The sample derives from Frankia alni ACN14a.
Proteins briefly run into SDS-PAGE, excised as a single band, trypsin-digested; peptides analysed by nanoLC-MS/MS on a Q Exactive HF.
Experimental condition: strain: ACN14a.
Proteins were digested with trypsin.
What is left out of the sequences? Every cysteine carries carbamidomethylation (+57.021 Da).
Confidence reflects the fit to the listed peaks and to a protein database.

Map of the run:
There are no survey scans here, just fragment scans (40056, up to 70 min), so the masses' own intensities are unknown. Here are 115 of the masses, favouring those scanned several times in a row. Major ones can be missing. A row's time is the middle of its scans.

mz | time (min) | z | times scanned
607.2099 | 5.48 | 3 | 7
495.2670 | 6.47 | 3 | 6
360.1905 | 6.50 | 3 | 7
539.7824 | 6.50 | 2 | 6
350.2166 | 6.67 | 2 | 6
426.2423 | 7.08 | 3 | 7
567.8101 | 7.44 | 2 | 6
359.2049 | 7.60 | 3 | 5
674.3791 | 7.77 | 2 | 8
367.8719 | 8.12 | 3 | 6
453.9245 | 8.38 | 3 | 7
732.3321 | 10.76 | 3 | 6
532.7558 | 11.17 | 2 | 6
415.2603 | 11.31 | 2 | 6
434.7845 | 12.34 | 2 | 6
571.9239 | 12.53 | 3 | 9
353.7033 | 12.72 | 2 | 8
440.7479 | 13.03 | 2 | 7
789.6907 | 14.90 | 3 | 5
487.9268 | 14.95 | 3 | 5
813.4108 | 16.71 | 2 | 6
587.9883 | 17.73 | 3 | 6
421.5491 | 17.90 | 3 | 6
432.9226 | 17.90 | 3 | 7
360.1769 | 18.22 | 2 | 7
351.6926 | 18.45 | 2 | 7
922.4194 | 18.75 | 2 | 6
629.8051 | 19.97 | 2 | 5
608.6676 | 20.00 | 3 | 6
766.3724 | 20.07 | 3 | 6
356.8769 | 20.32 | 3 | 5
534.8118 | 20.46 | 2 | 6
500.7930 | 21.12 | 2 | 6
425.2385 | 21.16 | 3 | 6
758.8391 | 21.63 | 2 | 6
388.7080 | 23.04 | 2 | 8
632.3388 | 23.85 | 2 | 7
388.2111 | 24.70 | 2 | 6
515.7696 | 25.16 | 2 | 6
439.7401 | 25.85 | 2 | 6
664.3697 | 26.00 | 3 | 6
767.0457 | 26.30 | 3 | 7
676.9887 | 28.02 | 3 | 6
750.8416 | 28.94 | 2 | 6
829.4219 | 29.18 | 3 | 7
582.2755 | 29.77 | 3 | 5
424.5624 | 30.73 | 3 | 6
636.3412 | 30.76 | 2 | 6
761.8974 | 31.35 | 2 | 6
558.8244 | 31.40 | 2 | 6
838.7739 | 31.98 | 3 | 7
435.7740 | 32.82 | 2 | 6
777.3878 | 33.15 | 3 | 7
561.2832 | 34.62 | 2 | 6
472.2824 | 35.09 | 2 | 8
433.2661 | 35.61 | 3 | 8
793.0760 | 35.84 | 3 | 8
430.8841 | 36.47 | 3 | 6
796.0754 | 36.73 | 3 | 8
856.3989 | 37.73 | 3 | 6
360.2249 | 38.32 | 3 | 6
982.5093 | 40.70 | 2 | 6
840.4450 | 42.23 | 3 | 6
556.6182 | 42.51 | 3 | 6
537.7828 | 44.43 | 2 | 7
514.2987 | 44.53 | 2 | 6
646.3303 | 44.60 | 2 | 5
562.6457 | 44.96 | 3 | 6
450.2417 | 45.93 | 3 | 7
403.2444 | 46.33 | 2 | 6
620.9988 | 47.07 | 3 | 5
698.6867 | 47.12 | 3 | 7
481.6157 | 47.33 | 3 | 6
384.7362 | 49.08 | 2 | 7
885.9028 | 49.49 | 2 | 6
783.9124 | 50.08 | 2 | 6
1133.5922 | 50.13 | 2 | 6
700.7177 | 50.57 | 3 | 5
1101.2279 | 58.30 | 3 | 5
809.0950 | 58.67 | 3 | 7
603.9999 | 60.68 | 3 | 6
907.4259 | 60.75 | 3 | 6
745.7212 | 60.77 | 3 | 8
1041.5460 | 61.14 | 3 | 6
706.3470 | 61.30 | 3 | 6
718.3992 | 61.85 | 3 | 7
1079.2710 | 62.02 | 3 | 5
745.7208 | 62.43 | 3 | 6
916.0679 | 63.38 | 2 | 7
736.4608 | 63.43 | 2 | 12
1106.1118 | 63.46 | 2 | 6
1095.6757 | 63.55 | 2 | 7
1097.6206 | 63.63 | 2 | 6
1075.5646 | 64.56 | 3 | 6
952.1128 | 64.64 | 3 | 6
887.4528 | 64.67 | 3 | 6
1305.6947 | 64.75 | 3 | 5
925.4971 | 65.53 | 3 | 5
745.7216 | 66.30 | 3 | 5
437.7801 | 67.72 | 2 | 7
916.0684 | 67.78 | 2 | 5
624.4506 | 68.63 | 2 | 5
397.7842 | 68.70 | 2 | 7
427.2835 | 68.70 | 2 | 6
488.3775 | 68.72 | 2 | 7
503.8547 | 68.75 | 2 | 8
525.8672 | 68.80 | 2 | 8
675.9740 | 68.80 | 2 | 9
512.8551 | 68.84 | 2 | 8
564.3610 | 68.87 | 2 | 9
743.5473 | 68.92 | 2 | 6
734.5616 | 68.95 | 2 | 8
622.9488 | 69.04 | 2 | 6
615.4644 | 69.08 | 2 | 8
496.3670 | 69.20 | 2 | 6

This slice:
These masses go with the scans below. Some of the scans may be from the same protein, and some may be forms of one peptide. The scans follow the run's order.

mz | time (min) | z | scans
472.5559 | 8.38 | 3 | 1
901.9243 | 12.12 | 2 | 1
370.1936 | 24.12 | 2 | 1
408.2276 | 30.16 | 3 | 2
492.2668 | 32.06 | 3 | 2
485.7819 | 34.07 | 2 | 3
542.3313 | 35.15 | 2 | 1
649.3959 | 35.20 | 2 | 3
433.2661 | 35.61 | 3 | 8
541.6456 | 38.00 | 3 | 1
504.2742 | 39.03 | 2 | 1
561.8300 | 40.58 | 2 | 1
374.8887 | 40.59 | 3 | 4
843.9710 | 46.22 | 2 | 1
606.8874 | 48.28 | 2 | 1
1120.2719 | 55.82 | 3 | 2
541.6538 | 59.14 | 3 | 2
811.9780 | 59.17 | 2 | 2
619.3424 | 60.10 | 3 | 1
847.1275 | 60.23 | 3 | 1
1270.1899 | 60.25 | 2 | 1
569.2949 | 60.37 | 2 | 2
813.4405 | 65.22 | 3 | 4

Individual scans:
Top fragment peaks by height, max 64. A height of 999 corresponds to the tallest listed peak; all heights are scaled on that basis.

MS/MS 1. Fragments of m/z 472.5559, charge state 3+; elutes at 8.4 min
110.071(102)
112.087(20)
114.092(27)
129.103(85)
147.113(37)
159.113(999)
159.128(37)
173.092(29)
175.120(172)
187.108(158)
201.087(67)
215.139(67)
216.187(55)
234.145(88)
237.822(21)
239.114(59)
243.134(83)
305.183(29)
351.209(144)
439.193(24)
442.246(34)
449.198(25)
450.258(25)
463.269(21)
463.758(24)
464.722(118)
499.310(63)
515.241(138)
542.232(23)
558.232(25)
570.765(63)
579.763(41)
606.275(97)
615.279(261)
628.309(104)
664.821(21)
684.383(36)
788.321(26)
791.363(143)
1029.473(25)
Top candidate: SVAETHYGEHASK (99%)
Marked peaks: imm H 110.071, y1-H2O+ 129.103, y1+ 147.113, a2+ 159.113, int(AE-CO) 173.092, b2+ 187.108, int(AE) 201.087, y2+ 234.145, int(TH) 239.114, y3+ 305.183, int(AETH) 439.193, y4+ 442.246, y8++ 464.722, y9++ 515.241, y10-H2O++ 570.765, y10++ 579.763, y11-H2O++ 606.275, y11++ 615.279, y6+ 628.309, y12++ 664.821, y7+ 791.363, y9+ 1029.473

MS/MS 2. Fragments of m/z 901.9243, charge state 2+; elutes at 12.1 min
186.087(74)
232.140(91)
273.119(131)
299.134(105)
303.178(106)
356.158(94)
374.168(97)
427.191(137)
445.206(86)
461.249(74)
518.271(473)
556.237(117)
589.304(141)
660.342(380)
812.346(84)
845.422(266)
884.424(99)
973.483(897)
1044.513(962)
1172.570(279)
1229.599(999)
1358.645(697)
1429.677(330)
Top candidate: SGQTAEGQAAGGQAAGGTAGR (99%)
Marked peaks: int(GQ) 186.087, y2+ 232.140, b3+ 273.119, y3+ 303.178, b4-H2O+ 356.158, b4+ 374.168, b5-H2O+ 427.191, b5+ 445.206, y5+ 461.249, y6+ 518.271, b6-H2O+ 556.237, y7+ 589.304, y8+ 660.342, b9-H2O+ 812.346, y10+ 845.422, y11-H2O+ 884.424, y12+ 973.483, y13+ 1044.513, y14+ 1172.570, y15+ 1229.599, y16+ 1358.645, y17+ 1429.677

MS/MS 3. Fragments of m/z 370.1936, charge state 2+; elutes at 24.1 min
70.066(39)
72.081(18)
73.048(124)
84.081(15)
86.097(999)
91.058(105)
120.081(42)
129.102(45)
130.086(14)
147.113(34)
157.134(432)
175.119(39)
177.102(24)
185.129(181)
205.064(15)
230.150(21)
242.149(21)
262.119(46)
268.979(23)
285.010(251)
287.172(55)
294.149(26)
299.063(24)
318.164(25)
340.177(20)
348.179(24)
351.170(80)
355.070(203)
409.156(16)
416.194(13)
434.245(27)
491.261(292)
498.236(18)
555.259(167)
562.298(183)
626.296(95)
Top candidate: LAGFGM[+15.9949]K (99%)
Marked peaks: imm K-NH3 84.081, imm L/I 86.097, imm F 120.081, y1-H2O+ 129.102, y1-NH3+ 130.086, y1+ 147.113, a2+ 157.134, b2+ 185.129, int(GM[+15.9949]) 205.064, y2-CH4SO+ 230.150, b3+ 242.149, int(GFG) 262.119, y3-CH4SO+ 287.172, y2+ 294.149, y3+ 351.170, int(GFGM[+15.9949]) 409.156, y5-CH4SO+ 491.261, y4+ 498.236, y5+ 555.259, y6-CH4SO+ 562.298, y6+ 626.296

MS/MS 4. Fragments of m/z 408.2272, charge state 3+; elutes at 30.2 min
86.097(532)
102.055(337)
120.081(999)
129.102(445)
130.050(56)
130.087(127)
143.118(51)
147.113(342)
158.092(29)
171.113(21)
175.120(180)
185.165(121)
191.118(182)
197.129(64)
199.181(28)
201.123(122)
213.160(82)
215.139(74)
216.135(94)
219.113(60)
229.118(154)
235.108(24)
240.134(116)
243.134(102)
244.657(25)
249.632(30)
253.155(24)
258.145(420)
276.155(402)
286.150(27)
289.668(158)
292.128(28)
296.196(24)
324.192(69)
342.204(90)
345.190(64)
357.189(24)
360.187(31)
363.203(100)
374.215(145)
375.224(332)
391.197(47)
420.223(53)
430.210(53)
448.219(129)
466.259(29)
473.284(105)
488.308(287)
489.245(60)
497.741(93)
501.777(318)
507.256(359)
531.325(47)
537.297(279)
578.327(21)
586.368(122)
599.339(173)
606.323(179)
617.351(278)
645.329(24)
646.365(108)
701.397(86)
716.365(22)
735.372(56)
Top candidate: SKFSGVELVEK (99%)
Marked peaks: imm L/I 86.097, imm E 102.055, imm F 120.081, y1-H2O+ 129.102, y1-NH3+ 130.087, y1+ 147.113, int(LV-CO) 185.165, int(VE-CO) 201.123, int(LV) 213.160, int(EL-CO) 215.139, b2+ 216.135, int(VE) 229.118, int(FS) 235.108, int(EL) 243.134, y4++ 244.657, y2-H2O+ 258.145, y2+ 276.155, int(FSG) 292.128, int(VEL-H2O) 324.192, int(VEL) 342.204, b3-H2O+ 345.190, b3+ 363.203, y3+ 375.224, int(FSGV) 391.197, int(KFSG) 420.223, y4+ 488.308, b5-H2O+ 489.245, b5+ 507.256, a6+ 578.327, y5-H2O+ 599.339, b6+ 606.323, y5+ 617.351, b7+ 735.372

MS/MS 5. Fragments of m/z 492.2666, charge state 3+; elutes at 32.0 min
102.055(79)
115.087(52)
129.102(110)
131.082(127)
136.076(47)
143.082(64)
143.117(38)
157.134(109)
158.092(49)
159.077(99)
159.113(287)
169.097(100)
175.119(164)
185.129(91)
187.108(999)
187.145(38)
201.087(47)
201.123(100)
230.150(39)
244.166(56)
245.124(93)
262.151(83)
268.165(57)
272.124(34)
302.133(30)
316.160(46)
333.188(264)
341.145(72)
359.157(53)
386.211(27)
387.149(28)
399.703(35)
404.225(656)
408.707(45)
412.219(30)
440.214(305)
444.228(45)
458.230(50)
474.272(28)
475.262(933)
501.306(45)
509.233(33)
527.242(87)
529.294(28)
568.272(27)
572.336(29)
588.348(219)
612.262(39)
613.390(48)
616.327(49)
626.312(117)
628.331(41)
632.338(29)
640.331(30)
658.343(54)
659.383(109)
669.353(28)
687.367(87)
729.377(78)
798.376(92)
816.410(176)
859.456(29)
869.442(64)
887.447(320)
Top candidate: SATKIDAEALAAASR (99%)
Marked peaks: imm E 102.055, int(AA-CO) 115.087, a2+ 131.082, int(AA) 143.082, int(AL-CO) 157.134, y1-NH3+ 158.092, b2+ 159.077, y1+ 175.119, int(AL) 185.129, int(AE) 201.087, int(TK) 230.150, y2-NH3+ 245.124, y2+ 262.151, int(AEA) 272.124, y3-NH3+ 316.160, y3+ 333.188, y4-H2O+ 386.211, int(DAEA) 387.149, b8-H2O++ 399.703, y4+ 404.225, b8++ 408.707, b9++ 444.228, y5+ 475.262, b5+ 501.306, y6+ 588.348, b6+ 616.327, y7+ 659.383, b7-H2O+ 669.353, b7+ 687.367, b8+ 816.410, y9+ 859.456, b9-H2O+ 869.442, b9+ 887.447

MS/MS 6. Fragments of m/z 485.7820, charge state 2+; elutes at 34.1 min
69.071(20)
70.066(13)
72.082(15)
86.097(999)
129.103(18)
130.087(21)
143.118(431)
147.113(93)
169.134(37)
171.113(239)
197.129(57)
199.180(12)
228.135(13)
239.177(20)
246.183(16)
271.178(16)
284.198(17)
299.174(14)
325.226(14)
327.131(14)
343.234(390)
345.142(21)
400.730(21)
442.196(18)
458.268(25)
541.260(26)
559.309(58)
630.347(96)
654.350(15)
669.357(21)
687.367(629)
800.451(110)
Top candidate: GLIGATDPVK (99%)
Marked peaks: imm P 70.066, imm V 72.082, imm L/I 86.097, y1-H2O+ 129.103, y1-NH3+ 130.087, a2+ 143.118, y1+ 147.113, int(PV-CO) 169.134, b2+ 171.113, int(PV) 197.129, y2+ 246.183, b3+ 284.198, y3-H2O+ 325.226, y3+ 343.234, int(GATD) 345.142, y8++ 400.730, y5+ 559.309, y6+ 630.347, y7-H2O+ 669.357, y7+ 687.367, y8+ 800.451

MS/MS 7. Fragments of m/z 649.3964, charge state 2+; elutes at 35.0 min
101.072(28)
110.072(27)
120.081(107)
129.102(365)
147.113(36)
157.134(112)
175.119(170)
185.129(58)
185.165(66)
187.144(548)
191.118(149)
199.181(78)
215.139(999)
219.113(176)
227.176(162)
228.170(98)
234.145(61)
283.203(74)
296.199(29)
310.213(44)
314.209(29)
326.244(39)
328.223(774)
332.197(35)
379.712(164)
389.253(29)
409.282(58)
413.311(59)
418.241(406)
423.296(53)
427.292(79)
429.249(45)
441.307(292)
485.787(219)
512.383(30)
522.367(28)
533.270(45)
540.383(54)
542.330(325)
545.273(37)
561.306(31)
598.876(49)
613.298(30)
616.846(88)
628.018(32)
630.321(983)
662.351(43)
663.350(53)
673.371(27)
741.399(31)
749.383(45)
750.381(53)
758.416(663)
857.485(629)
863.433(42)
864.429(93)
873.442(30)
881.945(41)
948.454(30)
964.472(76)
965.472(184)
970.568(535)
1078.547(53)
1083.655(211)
Top candidate: TLILVKPDGVSR (99%)
Marked peaks: y1+ 175.119, a2+ 187.144, int(LI-CO) 199.181, b2+ 215.139, int(LI) 227.176, int(VK) 228.170, b3-H2O+ 310.213, int(ILV) 326.244, b3+ 328.223, y7++ 379.712, a4+ 413.311, y4+ 418.241, b4-H2O+ 423.296, y8++ 429.249, b4+ 441.307, y9++ 485.787, b5-H2O+ 522.367, y5+ 533.270, y10++ 542.330, y11++ 598.876, y6-NH3+ 613.298, y6+ 630.321, y7+ 758.416, y8+ 857.485, y9+ 970.568, y10+ 1083.655

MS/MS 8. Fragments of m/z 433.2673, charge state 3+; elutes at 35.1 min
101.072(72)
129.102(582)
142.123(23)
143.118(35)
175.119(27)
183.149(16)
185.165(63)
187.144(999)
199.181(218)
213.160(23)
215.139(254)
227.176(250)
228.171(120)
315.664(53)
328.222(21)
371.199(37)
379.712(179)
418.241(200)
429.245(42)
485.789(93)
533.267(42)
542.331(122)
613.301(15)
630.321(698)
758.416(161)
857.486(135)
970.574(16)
The same neutral mass as scan 7, in a different charge state and at about the same time. Shared peaks include that scan's y6+, y7+, y7++, y8+, y8++, y9+, y9++ and y10++.
Top candidate: TLILVKPDGVSR (99%)
Marked peaks: y1+ 175.119, int(LV-CO) 185.165, a2+ 187.144, int(LI-CO) 199.181, int(LV) 213.160, b2+ 215.139, int(LI) 227.176, int(VK) 228.171, y6++ 315.664, b3+ 328.222, y7-NH3++ 371.199, y7++ 379.712, y4+ 418.241, y8++ 429.245, y9++ 485.789, y5+ 533.267, y10++ 542.331, y6+ 630.321, y7+ 758.416, y8+ 857.486, y9+ 970.574

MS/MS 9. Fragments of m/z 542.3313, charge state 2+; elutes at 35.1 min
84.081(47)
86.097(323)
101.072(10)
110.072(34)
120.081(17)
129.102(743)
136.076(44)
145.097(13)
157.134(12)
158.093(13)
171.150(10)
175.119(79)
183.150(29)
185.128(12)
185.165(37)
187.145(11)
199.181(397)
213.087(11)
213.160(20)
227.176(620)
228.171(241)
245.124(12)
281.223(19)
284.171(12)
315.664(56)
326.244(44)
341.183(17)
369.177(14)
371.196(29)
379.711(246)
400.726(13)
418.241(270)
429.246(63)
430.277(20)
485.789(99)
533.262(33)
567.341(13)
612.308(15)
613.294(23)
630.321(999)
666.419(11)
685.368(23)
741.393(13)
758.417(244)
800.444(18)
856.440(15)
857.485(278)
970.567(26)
Compared with scan 7, this peptide measures about 214.13 Da lighter. Recurring here: that scan's y4+, y6+, y7+, y7++, y8+, y8++, y9+ and y9++. Shifted by that mass: scan 7's b4+ to 227.176 (b2+ here).
Top candidate: ILVKPDGVSR (99%)
Marked peaks: imm K-NH3 84.081, imm L/I 86.097, y1-NH3+ 158.093, y1+ 175.119, int(LV-CO) 185.165, a2+ 199.181, int(PD) 213.087, int(LV) 213.160, b2+ 227.176, int(VK) 228.171, y2-NH3+ 245.124, y6++ 315.664, b3+ 326.244, int(KPD) 341.183, int(PDGV) 369.177, y7-NH3++ 371.196, y7++ 379.711, y4+ 418.241, y8++ 429.246, y9++ 485.789, y6-H2O+ 612.308, y6-NH3+ 613.294, y6+ 630.321, b6+ 666.419, y7-NH3+ 741.393, y7+ 758.417, y8+ 857.485, y9+ 970.567

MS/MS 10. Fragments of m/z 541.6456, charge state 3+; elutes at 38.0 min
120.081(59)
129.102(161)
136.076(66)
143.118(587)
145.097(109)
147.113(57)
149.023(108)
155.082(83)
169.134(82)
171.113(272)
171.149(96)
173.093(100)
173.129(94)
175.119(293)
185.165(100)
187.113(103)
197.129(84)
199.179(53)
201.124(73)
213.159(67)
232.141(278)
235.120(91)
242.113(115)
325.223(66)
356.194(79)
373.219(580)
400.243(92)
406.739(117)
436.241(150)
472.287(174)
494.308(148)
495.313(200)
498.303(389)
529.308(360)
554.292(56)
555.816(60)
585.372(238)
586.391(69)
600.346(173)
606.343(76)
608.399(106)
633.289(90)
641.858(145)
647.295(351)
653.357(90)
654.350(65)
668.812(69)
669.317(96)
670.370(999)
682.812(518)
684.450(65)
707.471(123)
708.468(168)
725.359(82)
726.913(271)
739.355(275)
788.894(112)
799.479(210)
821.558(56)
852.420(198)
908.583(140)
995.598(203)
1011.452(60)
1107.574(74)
Compared with scan 6, the neutral mass is about 652.37 Da heavier. Recurring here: that scan's b2+. Moved by the same mass, divided by the ion's charge: that scan's y1+ to 799.479 (y8+ here), y3+ to 995.598 (y10+ here), y8++ to 726.913 (y15++ here).
Top candidate: GLIGATDPVKAAPGSLR (99%)
Marked peaks: a2+ 143.118, b2+ 171.113, y1+ 175.119, int(PGS) 242.113, int(PVK) 325.223, y8++ 400.243, y10++ 498.303, y5+ 529.308, y11++ 555.816, y6+ 600.346, y12++ 606.343, y13++ 641.858, y7-NH3+ 654.350, y14++ 670.370, y15++ 726.913, y8+ 799.479, y10+ 995.598

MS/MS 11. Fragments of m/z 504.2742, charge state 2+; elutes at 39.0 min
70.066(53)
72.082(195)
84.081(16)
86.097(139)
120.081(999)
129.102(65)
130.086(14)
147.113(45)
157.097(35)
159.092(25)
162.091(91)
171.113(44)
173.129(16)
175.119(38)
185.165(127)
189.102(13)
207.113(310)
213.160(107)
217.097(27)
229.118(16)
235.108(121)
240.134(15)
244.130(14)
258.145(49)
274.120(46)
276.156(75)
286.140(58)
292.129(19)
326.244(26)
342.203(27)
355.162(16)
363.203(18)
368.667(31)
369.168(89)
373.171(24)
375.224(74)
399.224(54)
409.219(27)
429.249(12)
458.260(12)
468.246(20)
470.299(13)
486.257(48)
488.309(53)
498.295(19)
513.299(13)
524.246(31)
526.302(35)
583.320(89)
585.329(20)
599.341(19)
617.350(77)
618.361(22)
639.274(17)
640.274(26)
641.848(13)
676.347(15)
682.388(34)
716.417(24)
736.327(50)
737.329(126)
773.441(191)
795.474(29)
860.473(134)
Against scan 4, this peptide measures about 215.13 Da lighter. Shared peaks include that scan's y1+, y2+, y3+, y4+ and y5+. Moved by the same mass: that scan's b5+ to 292.129 (b3+ here).
Top candidate: FSGVELVEK (99%)
Marked peaks: imm V 72.082, imm K-NH3 84.081, imm L/I 86.097, imm F 120.081, y1-H2O+ 129.102, y1-NH3+ 130.086, y1+ 147.113, int(GV) 157.097, a2+ 207.113, b2-H2O+ 217.097, int(VE) 229.118, b2+ 235.108, int(SGV) 244.130, y2-H2O+ 258.145, b3-H2O+ 274.120, y2+ 276.156, int(GVE) 286.140, b3+ 292.129, int(VEL) 342.203, int(SGVE) 373.171, y3+ 375.224, int(GVEL) 399.224, y4-H2O+ 470.299, y4+ 488.309, y5-H2O+ 599.341, y5+ 617.350, y6+ 716.417, y7+ 773.441, y8+ 860.473
Looks chimeric with: LVLVGPPGAGK/2 at m/z 504.32, with b2+ 213.160, b3+ 326.244, y5+ 429.249, y6+ 526.302, y7+ 583.320, y8+ 682.388, y9+ 795.474

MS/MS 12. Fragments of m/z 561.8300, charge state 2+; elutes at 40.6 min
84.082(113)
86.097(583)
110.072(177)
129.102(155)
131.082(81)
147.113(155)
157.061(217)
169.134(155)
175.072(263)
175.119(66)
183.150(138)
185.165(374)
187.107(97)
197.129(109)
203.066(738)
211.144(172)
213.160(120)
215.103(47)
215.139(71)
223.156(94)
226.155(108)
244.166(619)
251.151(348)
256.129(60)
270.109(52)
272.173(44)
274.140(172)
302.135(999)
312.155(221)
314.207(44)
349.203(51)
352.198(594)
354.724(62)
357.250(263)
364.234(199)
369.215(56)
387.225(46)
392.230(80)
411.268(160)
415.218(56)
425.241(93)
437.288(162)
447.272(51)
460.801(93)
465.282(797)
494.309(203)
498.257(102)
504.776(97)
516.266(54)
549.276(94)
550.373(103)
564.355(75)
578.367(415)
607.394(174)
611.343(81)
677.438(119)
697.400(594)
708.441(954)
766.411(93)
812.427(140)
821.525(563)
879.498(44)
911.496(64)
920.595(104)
Top candidate: SDVITIHLPK (99%)
Marked peaks: imm K-NH3 84.082, imm L/I 86.097, imm H 110.072, y1-H2O+ 129.102, y1+ 147.113, a2+ 175.072, int(VI-CO) 185.165, int(DV-CO) 187.107, int(IT-H2O) 197.129, b2+ 203.066, int(VI) 213.160, int(DV) 215.103, int(IT) 215.139, int(IH-CO) 223.156, y2-H2O+ 226.155, y2+ 244.166, int(IH) 251.151, a3+ 274.140, b3+ 302.135, int(VIT) 314.207, int(TIH) 352.198, y6++ 354.724, y3+ 357.250, int(IHL) 364.234, a4+ 387.225, y7++ 411.268, b4+ 415.218, y8++ 460.801, int(ITIH) 465.282, y4+ 494.309, b5-H2O+ 498.257, b5+ 516.266, y5+ 607.394, b6-H2O+ 611.343, y6+ 708.441, b7+ 766.411, y7+ 821.525, b8+ 879.498, y8+ 920.595
Looks chimeric with: LPVDPGASLPR/2 at m/z 561.32, with y1+ 175.119, b2+ 211.144, y2+ 272.173, b4+ 425.241, y7+ 697.400, y8+ 812.427, y9+ 911.496

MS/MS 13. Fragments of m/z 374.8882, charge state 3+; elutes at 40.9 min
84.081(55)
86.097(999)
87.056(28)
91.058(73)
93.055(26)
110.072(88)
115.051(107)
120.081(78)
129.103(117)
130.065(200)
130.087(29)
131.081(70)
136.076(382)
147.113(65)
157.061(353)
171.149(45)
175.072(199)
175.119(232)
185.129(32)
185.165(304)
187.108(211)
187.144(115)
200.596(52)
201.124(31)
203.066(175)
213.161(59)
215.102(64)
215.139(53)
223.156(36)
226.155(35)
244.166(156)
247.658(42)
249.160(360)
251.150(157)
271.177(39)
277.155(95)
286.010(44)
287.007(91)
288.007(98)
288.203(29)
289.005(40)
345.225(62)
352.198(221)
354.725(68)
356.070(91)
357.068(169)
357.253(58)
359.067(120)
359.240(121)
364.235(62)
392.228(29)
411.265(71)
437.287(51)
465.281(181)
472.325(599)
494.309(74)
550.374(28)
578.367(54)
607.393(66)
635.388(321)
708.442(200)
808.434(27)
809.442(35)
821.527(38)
Same neutral mass as scan 12, at another charge and at about the same time. Shared peaks include scan 12's y2+, y3+, y4+, y5+, y6+, y6++, y7+ and y7++.
Top candidate: SDVITIHLPK (99%)
Marked peaks: imm K-NH3 84.081, imm L/I 86.097, imm H 110.072, y1-H2O+ 129.103, y1-NH3+ 130.087, y1+ 147.113, a2+ 175.072, b2+ 203.066, y2-H2O+ 226.155, y2+ 244.166, y4++ 247.658, int(TIH) 352.198, y6++ 354.725, y3+ 357.253, int(IHL) 364.235, y7++ 411.265, int(ITIH) 465.281, y4+ 494.309, y5+ 607.393, y6+ 708.442, y7+ 821.527

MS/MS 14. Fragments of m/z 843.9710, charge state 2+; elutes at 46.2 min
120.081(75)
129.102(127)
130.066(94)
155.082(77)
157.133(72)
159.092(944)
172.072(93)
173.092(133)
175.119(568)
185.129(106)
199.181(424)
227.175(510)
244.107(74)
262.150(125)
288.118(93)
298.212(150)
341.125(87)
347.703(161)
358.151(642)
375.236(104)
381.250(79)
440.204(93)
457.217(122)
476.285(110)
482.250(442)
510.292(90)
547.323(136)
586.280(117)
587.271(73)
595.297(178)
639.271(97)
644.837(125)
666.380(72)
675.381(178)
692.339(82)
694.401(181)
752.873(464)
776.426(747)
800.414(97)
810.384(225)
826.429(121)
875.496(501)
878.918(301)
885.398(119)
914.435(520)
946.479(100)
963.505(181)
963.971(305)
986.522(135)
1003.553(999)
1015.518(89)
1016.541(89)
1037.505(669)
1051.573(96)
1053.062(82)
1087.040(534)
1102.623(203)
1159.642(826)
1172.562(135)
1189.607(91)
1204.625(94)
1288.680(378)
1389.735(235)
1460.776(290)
Top candidate: LLATEGVQVTQATLSR (99%)
Marked peaks: int(AT-H2O) 155.082, int(LA-CO) 157.133, int(AT) 173.092, y1+ 175.119, int(LA) 185.129, a2+ 199.181, b2+ 227.175, y2+ 262.150, int(TEG) 288.118, b3+ 298.212, y3+ 375.236, b4-H2O+ 381.250, y4+ 476.285, b5-H2O+ 510.292, y5+ 547.323, b7-H2O+ 666.380, y6+ 675.381, y7+ 776.426, y8+ 875.496, y9-NH3+ 986.522, y9+ 1003.553, y10+ 1102.623, y11+ 1159.642, y12+ 1288.680, y13+ 1389.735, y14+ 1460.776
Looks chimeric with: NGWVFVAHDSEVPEPGDYVTRR/3 at m/z 844.07, with b2+ 172.072, b3+ 358.151, b4+ 457.217, y5+ 694.401, y8+ 963.505

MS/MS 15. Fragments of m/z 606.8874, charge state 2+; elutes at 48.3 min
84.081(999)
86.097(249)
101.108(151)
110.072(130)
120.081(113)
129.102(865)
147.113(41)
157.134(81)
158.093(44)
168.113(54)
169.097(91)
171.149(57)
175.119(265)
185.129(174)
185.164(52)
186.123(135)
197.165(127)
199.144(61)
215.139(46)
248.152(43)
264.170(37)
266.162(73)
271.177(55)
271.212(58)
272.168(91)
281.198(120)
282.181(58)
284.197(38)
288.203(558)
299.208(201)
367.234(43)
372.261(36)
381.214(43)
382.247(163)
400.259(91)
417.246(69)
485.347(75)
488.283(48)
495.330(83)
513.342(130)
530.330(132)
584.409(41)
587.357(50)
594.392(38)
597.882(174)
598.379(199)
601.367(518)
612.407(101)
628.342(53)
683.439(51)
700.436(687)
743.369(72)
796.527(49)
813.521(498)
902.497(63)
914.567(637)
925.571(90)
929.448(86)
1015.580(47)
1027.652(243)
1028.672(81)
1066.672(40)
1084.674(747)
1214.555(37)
Top candidate: KGLTLVALELR (99%)
Marked peaks: imm K-NH3 84.081, imm L/I 86.097, a1+ 101.108, int(AL-CO) 157.134, y1-NH3+ 158.093, b2-H2O+ 168.113, b2-NH3+ 169.097, y1+ 175.119, int(AL) 185.129, b2+ 186.123, int(LT) 215.139, y2-NH3+ 271.177, a3+ 271.212, b3-H2O+ 281.198, b3-NH3+ 282.181, int(LVA) 284.197, y2+ 288.203, b3+ 299.208, a4+ 372.261, b4-H2O+ 382.247, b4+ 400.259, y3+ 417.246, a5+ 485.347, b5-H2O+ 495.330, b5+ 513.342, y4+ 530.330, b6-H2O+ 594.392, p-H2O++ 597.882, p-NH3++ 598.379, y5+ 601.367, b6+ 612.407, b7+ 683.439, y6+ 700.436, b8+ 796.527, y7+ 813.521, y8+ 914.567, b9+ 925.571, y9+ 1027.652, y10-H2O+ 1066.672, y10+ 1084.674

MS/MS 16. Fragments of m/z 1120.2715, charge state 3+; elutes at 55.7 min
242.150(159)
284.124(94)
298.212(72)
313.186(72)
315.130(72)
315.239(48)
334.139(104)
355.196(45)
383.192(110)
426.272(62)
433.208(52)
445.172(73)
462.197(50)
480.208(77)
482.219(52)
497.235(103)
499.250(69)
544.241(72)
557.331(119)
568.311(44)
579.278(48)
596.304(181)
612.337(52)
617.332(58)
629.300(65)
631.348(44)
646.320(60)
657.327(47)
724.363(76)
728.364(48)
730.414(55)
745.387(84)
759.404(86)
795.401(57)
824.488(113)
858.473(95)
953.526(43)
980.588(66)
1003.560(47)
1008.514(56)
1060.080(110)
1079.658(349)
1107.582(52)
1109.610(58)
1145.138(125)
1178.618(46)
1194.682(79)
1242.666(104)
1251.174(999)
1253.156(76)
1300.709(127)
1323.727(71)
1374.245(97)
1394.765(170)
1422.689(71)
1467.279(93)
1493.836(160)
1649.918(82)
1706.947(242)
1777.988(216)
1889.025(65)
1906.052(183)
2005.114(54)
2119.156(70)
Top candidate: LALQGEFVPDAVNVQAGGVVAEDVRPGLPLAEK (99%)
Marked peaks: int(LQ) 242.150, int(PDA) 284.124, b3+ 298.212, int(ALQ) 313.186, int(QGE) 315.130, int(GEF) 334.139, int(VPDA) 383.192, b4+ 426.272, int(GEFV) 433.208, int(QGEF) 462.197, int(PDAVN) 497.235, y5+ 557.331, int(PDAVNV) 596.304, b6+ 612.337, b7+ 759.404, y8+ 824.488, b8+ 858.473, y19++ 953.526, y9+ 980.588, y21++ 1060.080, y10+ 1079.658, y22++ 1109.610, y23++ 1145.138, y11+ 1194.682, y25-NH3++ 1242.666, y25++ 1251.174, y26++ 1300.709, y12+ 1323.727, y27++ 1374.245, y13+ 1394.765, y29++ 1467.279, y14+ 1493.836, y16+ 1649.918, y17+ 1706.947, y18+ 1777.988, y19-NH3+ 1889.025, y19+ 1906.052, y20+ 2005.114, y21+ 2119.156

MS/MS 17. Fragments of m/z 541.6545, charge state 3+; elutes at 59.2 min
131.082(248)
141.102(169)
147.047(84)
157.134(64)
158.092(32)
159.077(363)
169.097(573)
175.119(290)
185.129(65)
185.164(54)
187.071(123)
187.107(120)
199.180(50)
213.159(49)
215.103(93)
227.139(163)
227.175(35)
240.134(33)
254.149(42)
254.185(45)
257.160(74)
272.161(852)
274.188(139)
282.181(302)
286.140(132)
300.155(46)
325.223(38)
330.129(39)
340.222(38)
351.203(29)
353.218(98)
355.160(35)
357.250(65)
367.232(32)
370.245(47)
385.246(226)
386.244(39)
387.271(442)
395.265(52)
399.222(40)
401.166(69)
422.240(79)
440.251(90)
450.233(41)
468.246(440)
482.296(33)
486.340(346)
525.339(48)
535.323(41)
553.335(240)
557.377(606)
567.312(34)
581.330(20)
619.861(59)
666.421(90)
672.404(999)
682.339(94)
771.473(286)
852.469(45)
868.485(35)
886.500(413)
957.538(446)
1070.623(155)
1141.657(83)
Top candidate: SALLPAIADVDAVIVR (99%)
Marked peaks: a2+ 131.082, int(PA-CO) 141.102, int(AL-CO) 157.134, y1-NH3+ 158.092, b2+ 159.077, int(PA) 169.097, y1+ 175.119, int(AL) 185.129, int(VI-CO) 185.164, int(AD) 187.071, int(DV-CO) 187.107, int(LL-CO) 199.180, int(VI) 213.159, int(DV) 215.103, int(LL) 227.175, b3-H2O+ 254.149, y2-NH3+ 257.160, b3+ 272.161, y2+ 274.188, int(LPA) 282.181, int(ADV) 286.140, int(IAD) 300.155, int(DVD) 330.129, int(PAIA) 353.218, a4+ 357.250, b4-H2O+ 367.232, y3-NH3+ 370.245, b4+ 385.246, y7++ 386.244, y3+ 387.271, int(ALLP) 395.265, int(IADV) 399.222, int(ADVD) 401.166, int(PAIAD) 468.246, b5+ 482.296, y4+ 486.340, a6+ 525.339, b6-H2O+ 535.323, b6+ 553.335, y5+ 557.377, int(PAIADV) 567.312, y12++ 619.861, b7+ 666.421, y6+ 672.404, y7+ 771.473, y8-H2O+ 868.485, y8+ 886.500, y9+ 957.538, y10+ 1070.623, y11+ 1141.657

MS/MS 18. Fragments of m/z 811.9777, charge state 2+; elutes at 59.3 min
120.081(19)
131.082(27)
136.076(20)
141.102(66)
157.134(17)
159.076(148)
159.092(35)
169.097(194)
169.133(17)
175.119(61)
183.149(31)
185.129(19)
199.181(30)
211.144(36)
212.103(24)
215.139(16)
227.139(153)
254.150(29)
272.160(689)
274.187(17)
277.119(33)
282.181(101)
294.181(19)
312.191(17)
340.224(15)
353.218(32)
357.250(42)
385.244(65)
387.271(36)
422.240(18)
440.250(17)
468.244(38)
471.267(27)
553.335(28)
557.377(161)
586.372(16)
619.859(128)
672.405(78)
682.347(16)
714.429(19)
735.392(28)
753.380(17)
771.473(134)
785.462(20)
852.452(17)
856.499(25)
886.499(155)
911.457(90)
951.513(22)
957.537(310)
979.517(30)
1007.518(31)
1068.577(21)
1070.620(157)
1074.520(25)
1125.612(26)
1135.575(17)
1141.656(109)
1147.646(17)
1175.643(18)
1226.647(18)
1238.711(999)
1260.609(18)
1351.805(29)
The same neutral mass as scan 17, in a different charge state and at about the same time. Shared peaks include scan 17's y5+, y6+, y7+, y8+, y9+, y10+, y11+ and y12++.
Top candidate: SALLPAIADVDAVIVR (99%)
Marked peaks: a2+ 131.082, int(PA-CO) 141.102, int(AL-CO) 157.134, b2+ 159.076, int(PA) 169.097, y1+ 175.119, int(LP-CO) 183.149, int(AL) 185.129, int(LP) 211.144, b3-H2O+ 254.150, b3+ 272.160, y2+ 274.187, int(LPA) 282.181, int(PAIA) 353.218, a4+ 357.250, b4+ 385.244, y3+ 387.271, int(PAIAD) 468.244, b6+ 553.335, y5+ 557.377, y12++ 619.859, y6+ 672.405, y7+ 771.473, y8+ 886.499, y9+ 957.537, y10+ 1070.620, y11+ 1141.656, y12+ 1238.711, y13+ 1351.805

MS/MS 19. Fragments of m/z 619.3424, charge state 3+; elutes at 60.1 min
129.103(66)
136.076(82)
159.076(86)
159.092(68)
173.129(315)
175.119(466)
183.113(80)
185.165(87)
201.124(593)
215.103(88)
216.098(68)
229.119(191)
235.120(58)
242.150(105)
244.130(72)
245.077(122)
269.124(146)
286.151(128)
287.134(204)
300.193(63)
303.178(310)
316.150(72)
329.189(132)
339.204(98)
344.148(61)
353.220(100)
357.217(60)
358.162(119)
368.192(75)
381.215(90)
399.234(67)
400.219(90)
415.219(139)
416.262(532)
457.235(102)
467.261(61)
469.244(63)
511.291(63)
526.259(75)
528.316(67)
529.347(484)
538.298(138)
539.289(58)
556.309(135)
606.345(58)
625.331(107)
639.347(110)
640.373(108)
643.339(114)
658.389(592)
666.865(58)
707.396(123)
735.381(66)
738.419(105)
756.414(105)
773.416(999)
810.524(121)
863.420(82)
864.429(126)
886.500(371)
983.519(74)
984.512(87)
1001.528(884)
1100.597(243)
Top candidate: ASQLGVSLVDLDELLQR (99%)
Marked peaks: b2+ 159.076, int(SL-CO) 173.129, y1+ 175.119, int(SL-H2O) 183.113, int(SL) 201.124, int(VD) 215.103, int(SQ) 216.098, int(DL) 229.119, int(QL) 242.150, int(GVS) 244.130, int(DE) 245.077, b3-H2O+ 269.124, y2-NH3+ 286.151, b3+ 287.134, int(VSL) 300.193, y2+ 303.178, int(DLD) 344.148, int(LDE) 358.162, y3-NH3+ 399.234, b4+ 400.219, int(SLVD) 415.219, y3+ 416.262, a6+ 528.316, y4+ 529.347, b6-H2O+ 538.298, b6+ 556.309, b7-H2O+ 625.331, y5-H2O+ 640.373, b7+ 643.339, y5+ 658.389, b8-H2O+ 738.419, y6+ 773.416, y7+ 886.500, y8-H2O+ 983.519, y8+ 1001.528, y9+ 1100.597

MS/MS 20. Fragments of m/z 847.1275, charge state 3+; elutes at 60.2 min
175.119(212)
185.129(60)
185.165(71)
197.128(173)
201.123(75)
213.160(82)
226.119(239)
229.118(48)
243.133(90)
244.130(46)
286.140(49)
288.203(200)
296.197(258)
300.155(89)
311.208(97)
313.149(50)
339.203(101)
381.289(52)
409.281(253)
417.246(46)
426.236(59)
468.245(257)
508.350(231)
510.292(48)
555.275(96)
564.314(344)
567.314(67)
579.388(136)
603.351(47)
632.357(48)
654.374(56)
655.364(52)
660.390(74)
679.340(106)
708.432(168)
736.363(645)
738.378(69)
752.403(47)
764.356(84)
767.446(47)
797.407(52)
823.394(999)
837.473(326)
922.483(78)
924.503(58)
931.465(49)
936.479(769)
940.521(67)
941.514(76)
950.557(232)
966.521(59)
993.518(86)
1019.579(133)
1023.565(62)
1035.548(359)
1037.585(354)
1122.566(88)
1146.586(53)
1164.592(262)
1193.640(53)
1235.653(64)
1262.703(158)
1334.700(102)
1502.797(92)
Top candidate: PVVLVAEELSPAGLEVLSGDFELR (99%)
Marked peaks: y1+ 175.119, int(VL-CO) 185.165, b2+ 197.128, int(LS) 201.123, int(VL) 213.160, int(PAG) 226.119, int(EV) 229.118, int(EL) 243.133, y2+ 288.203, b3+ 296.197, int(VAE) 300.155, int(SPAG) 313.149, int(PAGL) 339.203, a4+ 381.289, b4+ 409.281, y3+ 417.246, int(PAGLE) 468.245, b5+ 508.350, y4+ 564.314, int(PAGLEV) 567.314, b6+ 579.388, y5+ 679.340, b7+ 708.432, y6+ 736.363, y7+ 823.394, b8+ 837.473, y8+ 936.479, b9+ 950.557, b10-H2O+ 1019.579, y9+ 1035.548, b10+ 1037.585, y10-H2O+ 1146.586, y10+ 1164.592, b13+ 1262.703, y12+ 1334.700, y14+ 1502.797

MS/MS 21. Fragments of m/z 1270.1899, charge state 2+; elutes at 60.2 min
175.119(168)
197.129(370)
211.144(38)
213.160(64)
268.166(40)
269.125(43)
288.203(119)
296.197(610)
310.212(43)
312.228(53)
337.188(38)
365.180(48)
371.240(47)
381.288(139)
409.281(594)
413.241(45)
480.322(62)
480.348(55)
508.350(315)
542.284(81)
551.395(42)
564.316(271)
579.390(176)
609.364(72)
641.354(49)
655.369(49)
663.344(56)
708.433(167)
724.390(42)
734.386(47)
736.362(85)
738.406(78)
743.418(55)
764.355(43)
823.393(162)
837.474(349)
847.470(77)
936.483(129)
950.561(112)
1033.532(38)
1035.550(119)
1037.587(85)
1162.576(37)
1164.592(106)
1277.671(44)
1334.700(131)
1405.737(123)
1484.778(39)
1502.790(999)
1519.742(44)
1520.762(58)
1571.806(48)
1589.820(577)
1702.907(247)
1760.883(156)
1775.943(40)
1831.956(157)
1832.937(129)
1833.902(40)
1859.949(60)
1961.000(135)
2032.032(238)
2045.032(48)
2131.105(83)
The same neutral mass as scan 20, at another charge and at about the same time. Shared peaks include that scan's y4+, y6+, y7+, y8+, y9+, y10+, y12+ and y14+.
Top candidate: PVVLVAEELSPAGLEVLSGDFELR (99%)
Marked peaks: y1+ 175.119, b2+ 197.129, int(VL) 213.160, y2+ 288.203, b3+ 296.197, int(VVL) 312.228, a4+ 381.288, b4+ 409.281, int(LVAE) 413.241, b5+ 508.350, a6+ 551.395, y4+ 564.316, b6+ 579.390, b7+ 708.433, y6+ 736.362, y7+ 823.393, b8+ 837.474, y8+ 936.483, b9+ 950.561, y9+ 1035.550, b10+ 1037.587, y10+ 1164.592, y11+ 1277.671, y12+ 1334.700, y13+ 1405.737, y14-H2O+ 1484.778, y14+ 1502.790, y15-H2O+ 1571.806, y15+ 1589.820, y16+ 1702.907, y17+ 1831.956, y18+ 1961.000, y19+ 2032.032, y20+ 2131.105

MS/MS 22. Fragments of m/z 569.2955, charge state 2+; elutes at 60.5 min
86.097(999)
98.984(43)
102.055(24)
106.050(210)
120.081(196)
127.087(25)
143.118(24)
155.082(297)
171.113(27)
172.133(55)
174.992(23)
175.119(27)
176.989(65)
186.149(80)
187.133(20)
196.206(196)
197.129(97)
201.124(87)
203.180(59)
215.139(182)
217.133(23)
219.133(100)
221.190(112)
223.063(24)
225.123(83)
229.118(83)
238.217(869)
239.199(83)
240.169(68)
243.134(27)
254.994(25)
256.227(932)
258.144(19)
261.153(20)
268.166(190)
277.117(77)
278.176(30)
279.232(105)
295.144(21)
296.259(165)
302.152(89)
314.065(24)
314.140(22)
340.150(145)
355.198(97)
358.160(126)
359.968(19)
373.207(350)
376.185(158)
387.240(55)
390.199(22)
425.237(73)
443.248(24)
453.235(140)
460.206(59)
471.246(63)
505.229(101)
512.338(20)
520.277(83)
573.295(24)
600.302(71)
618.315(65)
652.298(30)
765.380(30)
Top candidate: EIDLFFPGLS (99%)
Marked peaks: imm L/I 86.097, a1+ 102.055, y1+ 106.050, imm F 120.081, int(PG-CO) 127.087, int(GL-CO) 143.118, int(PG) 155.082, int(GL) 171.113, y2-H2O+ 201.124, a2+ 215.139, y2+ 219.133, b2-H2O+ 225.123, int(ID) 229.118, b2+ 243.134, y3-H2O+ 258.144, int(PGL) 268.166, int(FF) 295.144, int(FPG) 302.152, b3-H2O+ 340.150, y4-H2O+ 355.198, b3+ 358.160, y4+ 373.207, int(DLF) 376.185, a4+ 443.248, b4-H2O+ 453.235, b4+ 471.246, y5+ 520.277, b5-H2O+ 600.302, b5+ 618.315, b6+ 765.380

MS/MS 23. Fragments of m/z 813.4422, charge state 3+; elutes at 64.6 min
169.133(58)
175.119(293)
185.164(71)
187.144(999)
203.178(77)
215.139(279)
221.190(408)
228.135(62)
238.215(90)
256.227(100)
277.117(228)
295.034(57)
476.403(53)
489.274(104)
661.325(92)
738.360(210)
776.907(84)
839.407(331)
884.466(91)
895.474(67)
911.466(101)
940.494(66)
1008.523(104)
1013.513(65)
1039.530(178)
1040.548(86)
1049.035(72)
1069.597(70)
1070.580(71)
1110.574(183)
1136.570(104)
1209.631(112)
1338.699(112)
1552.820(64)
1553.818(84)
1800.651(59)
Top candidate: not identified
A peptide near this m/z would explain some peaks: TIGGETLTLTLEVAQHIGDNTVR/3 at m/z 813.43, with y1+ 175.119, b2+ 215.139, y4+ 489.274, y6+ 661.325, y8+ 911.466, y9+ 1039.530, y11+ 1209.631

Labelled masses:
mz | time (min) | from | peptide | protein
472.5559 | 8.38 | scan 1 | SVAETHYGEHASK | ndk
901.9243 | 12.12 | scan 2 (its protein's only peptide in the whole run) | SGQTAEGQAAGGQAAGGTAGR | Acyl-CoA dehydrogenase (Q0RL16) (rests on one peptide)
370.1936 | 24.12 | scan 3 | LAGFGM[+15.9949]K | serA
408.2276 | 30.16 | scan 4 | SKFSGVELVEK | serA
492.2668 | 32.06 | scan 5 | SATKIDAEALAAASR | serA
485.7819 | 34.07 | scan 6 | GLIGATDPVK | ndk
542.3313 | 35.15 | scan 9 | ILVKPDGVSR | ndk
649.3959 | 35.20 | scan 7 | TLILVKPDGVSR | ndk
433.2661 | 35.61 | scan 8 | TLILVKPDGVSR | ndk
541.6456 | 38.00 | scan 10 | GLIGATDPVKAAPGSLR | ndk
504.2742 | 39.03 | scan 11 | FSGVELVEK | serA
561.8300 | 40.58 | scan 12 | SDVITIHLPK | serA
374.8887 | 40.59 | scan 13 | SDVITIHLPK | serA
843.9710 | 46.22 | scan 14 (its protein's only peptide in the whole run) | LLATEGVQVTQATLSR | argR (rests on one peptide)
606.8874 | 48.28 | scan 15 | KGLTLVALELR | ndk
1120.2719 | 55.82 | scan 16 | LALQGEFVPDAVNVQAGGVVAEDVRPGLPLAEK | serA
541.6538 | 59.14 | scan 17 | SALLPAIADVDAVIVR | serA
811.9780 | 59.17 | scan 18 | SALLPAIADVDAVIVR | serA
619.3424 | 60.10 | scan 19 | ASQLGVSLVDLDELLQR | serA
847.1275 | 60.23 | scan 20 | PVVLVAEELSPAGLEVLSGDFELR | serA
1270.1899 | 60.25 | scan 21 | PVVLVAEELSPAGLEVLSGDFELR | serA
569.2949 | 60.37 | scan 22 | EIDLFFPGLS | ndk
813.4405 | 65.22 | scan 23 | no label | -

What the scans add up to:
- Scans 1, 6, 7, 8, 9, 10, 15 and 22: 7 peptides of Nucleoside diphosphate kinase (ndk, Q0RPG8). These scans cover residues 6-17, 30-40, 45-57, 88-104 and 128-137 of its 137 residues.
- Scans 3, 4, 5, 11, 12, 13, 16, 17, 18, 19, 20 and 21: 9 peptides of D-3-phosphoglycerate dehydrogenase (serA, Q0RDI9). These scans cover residues 2-25, 33-63, 130-140, 158-164, 177-203 and 299-331 of its 530 residues.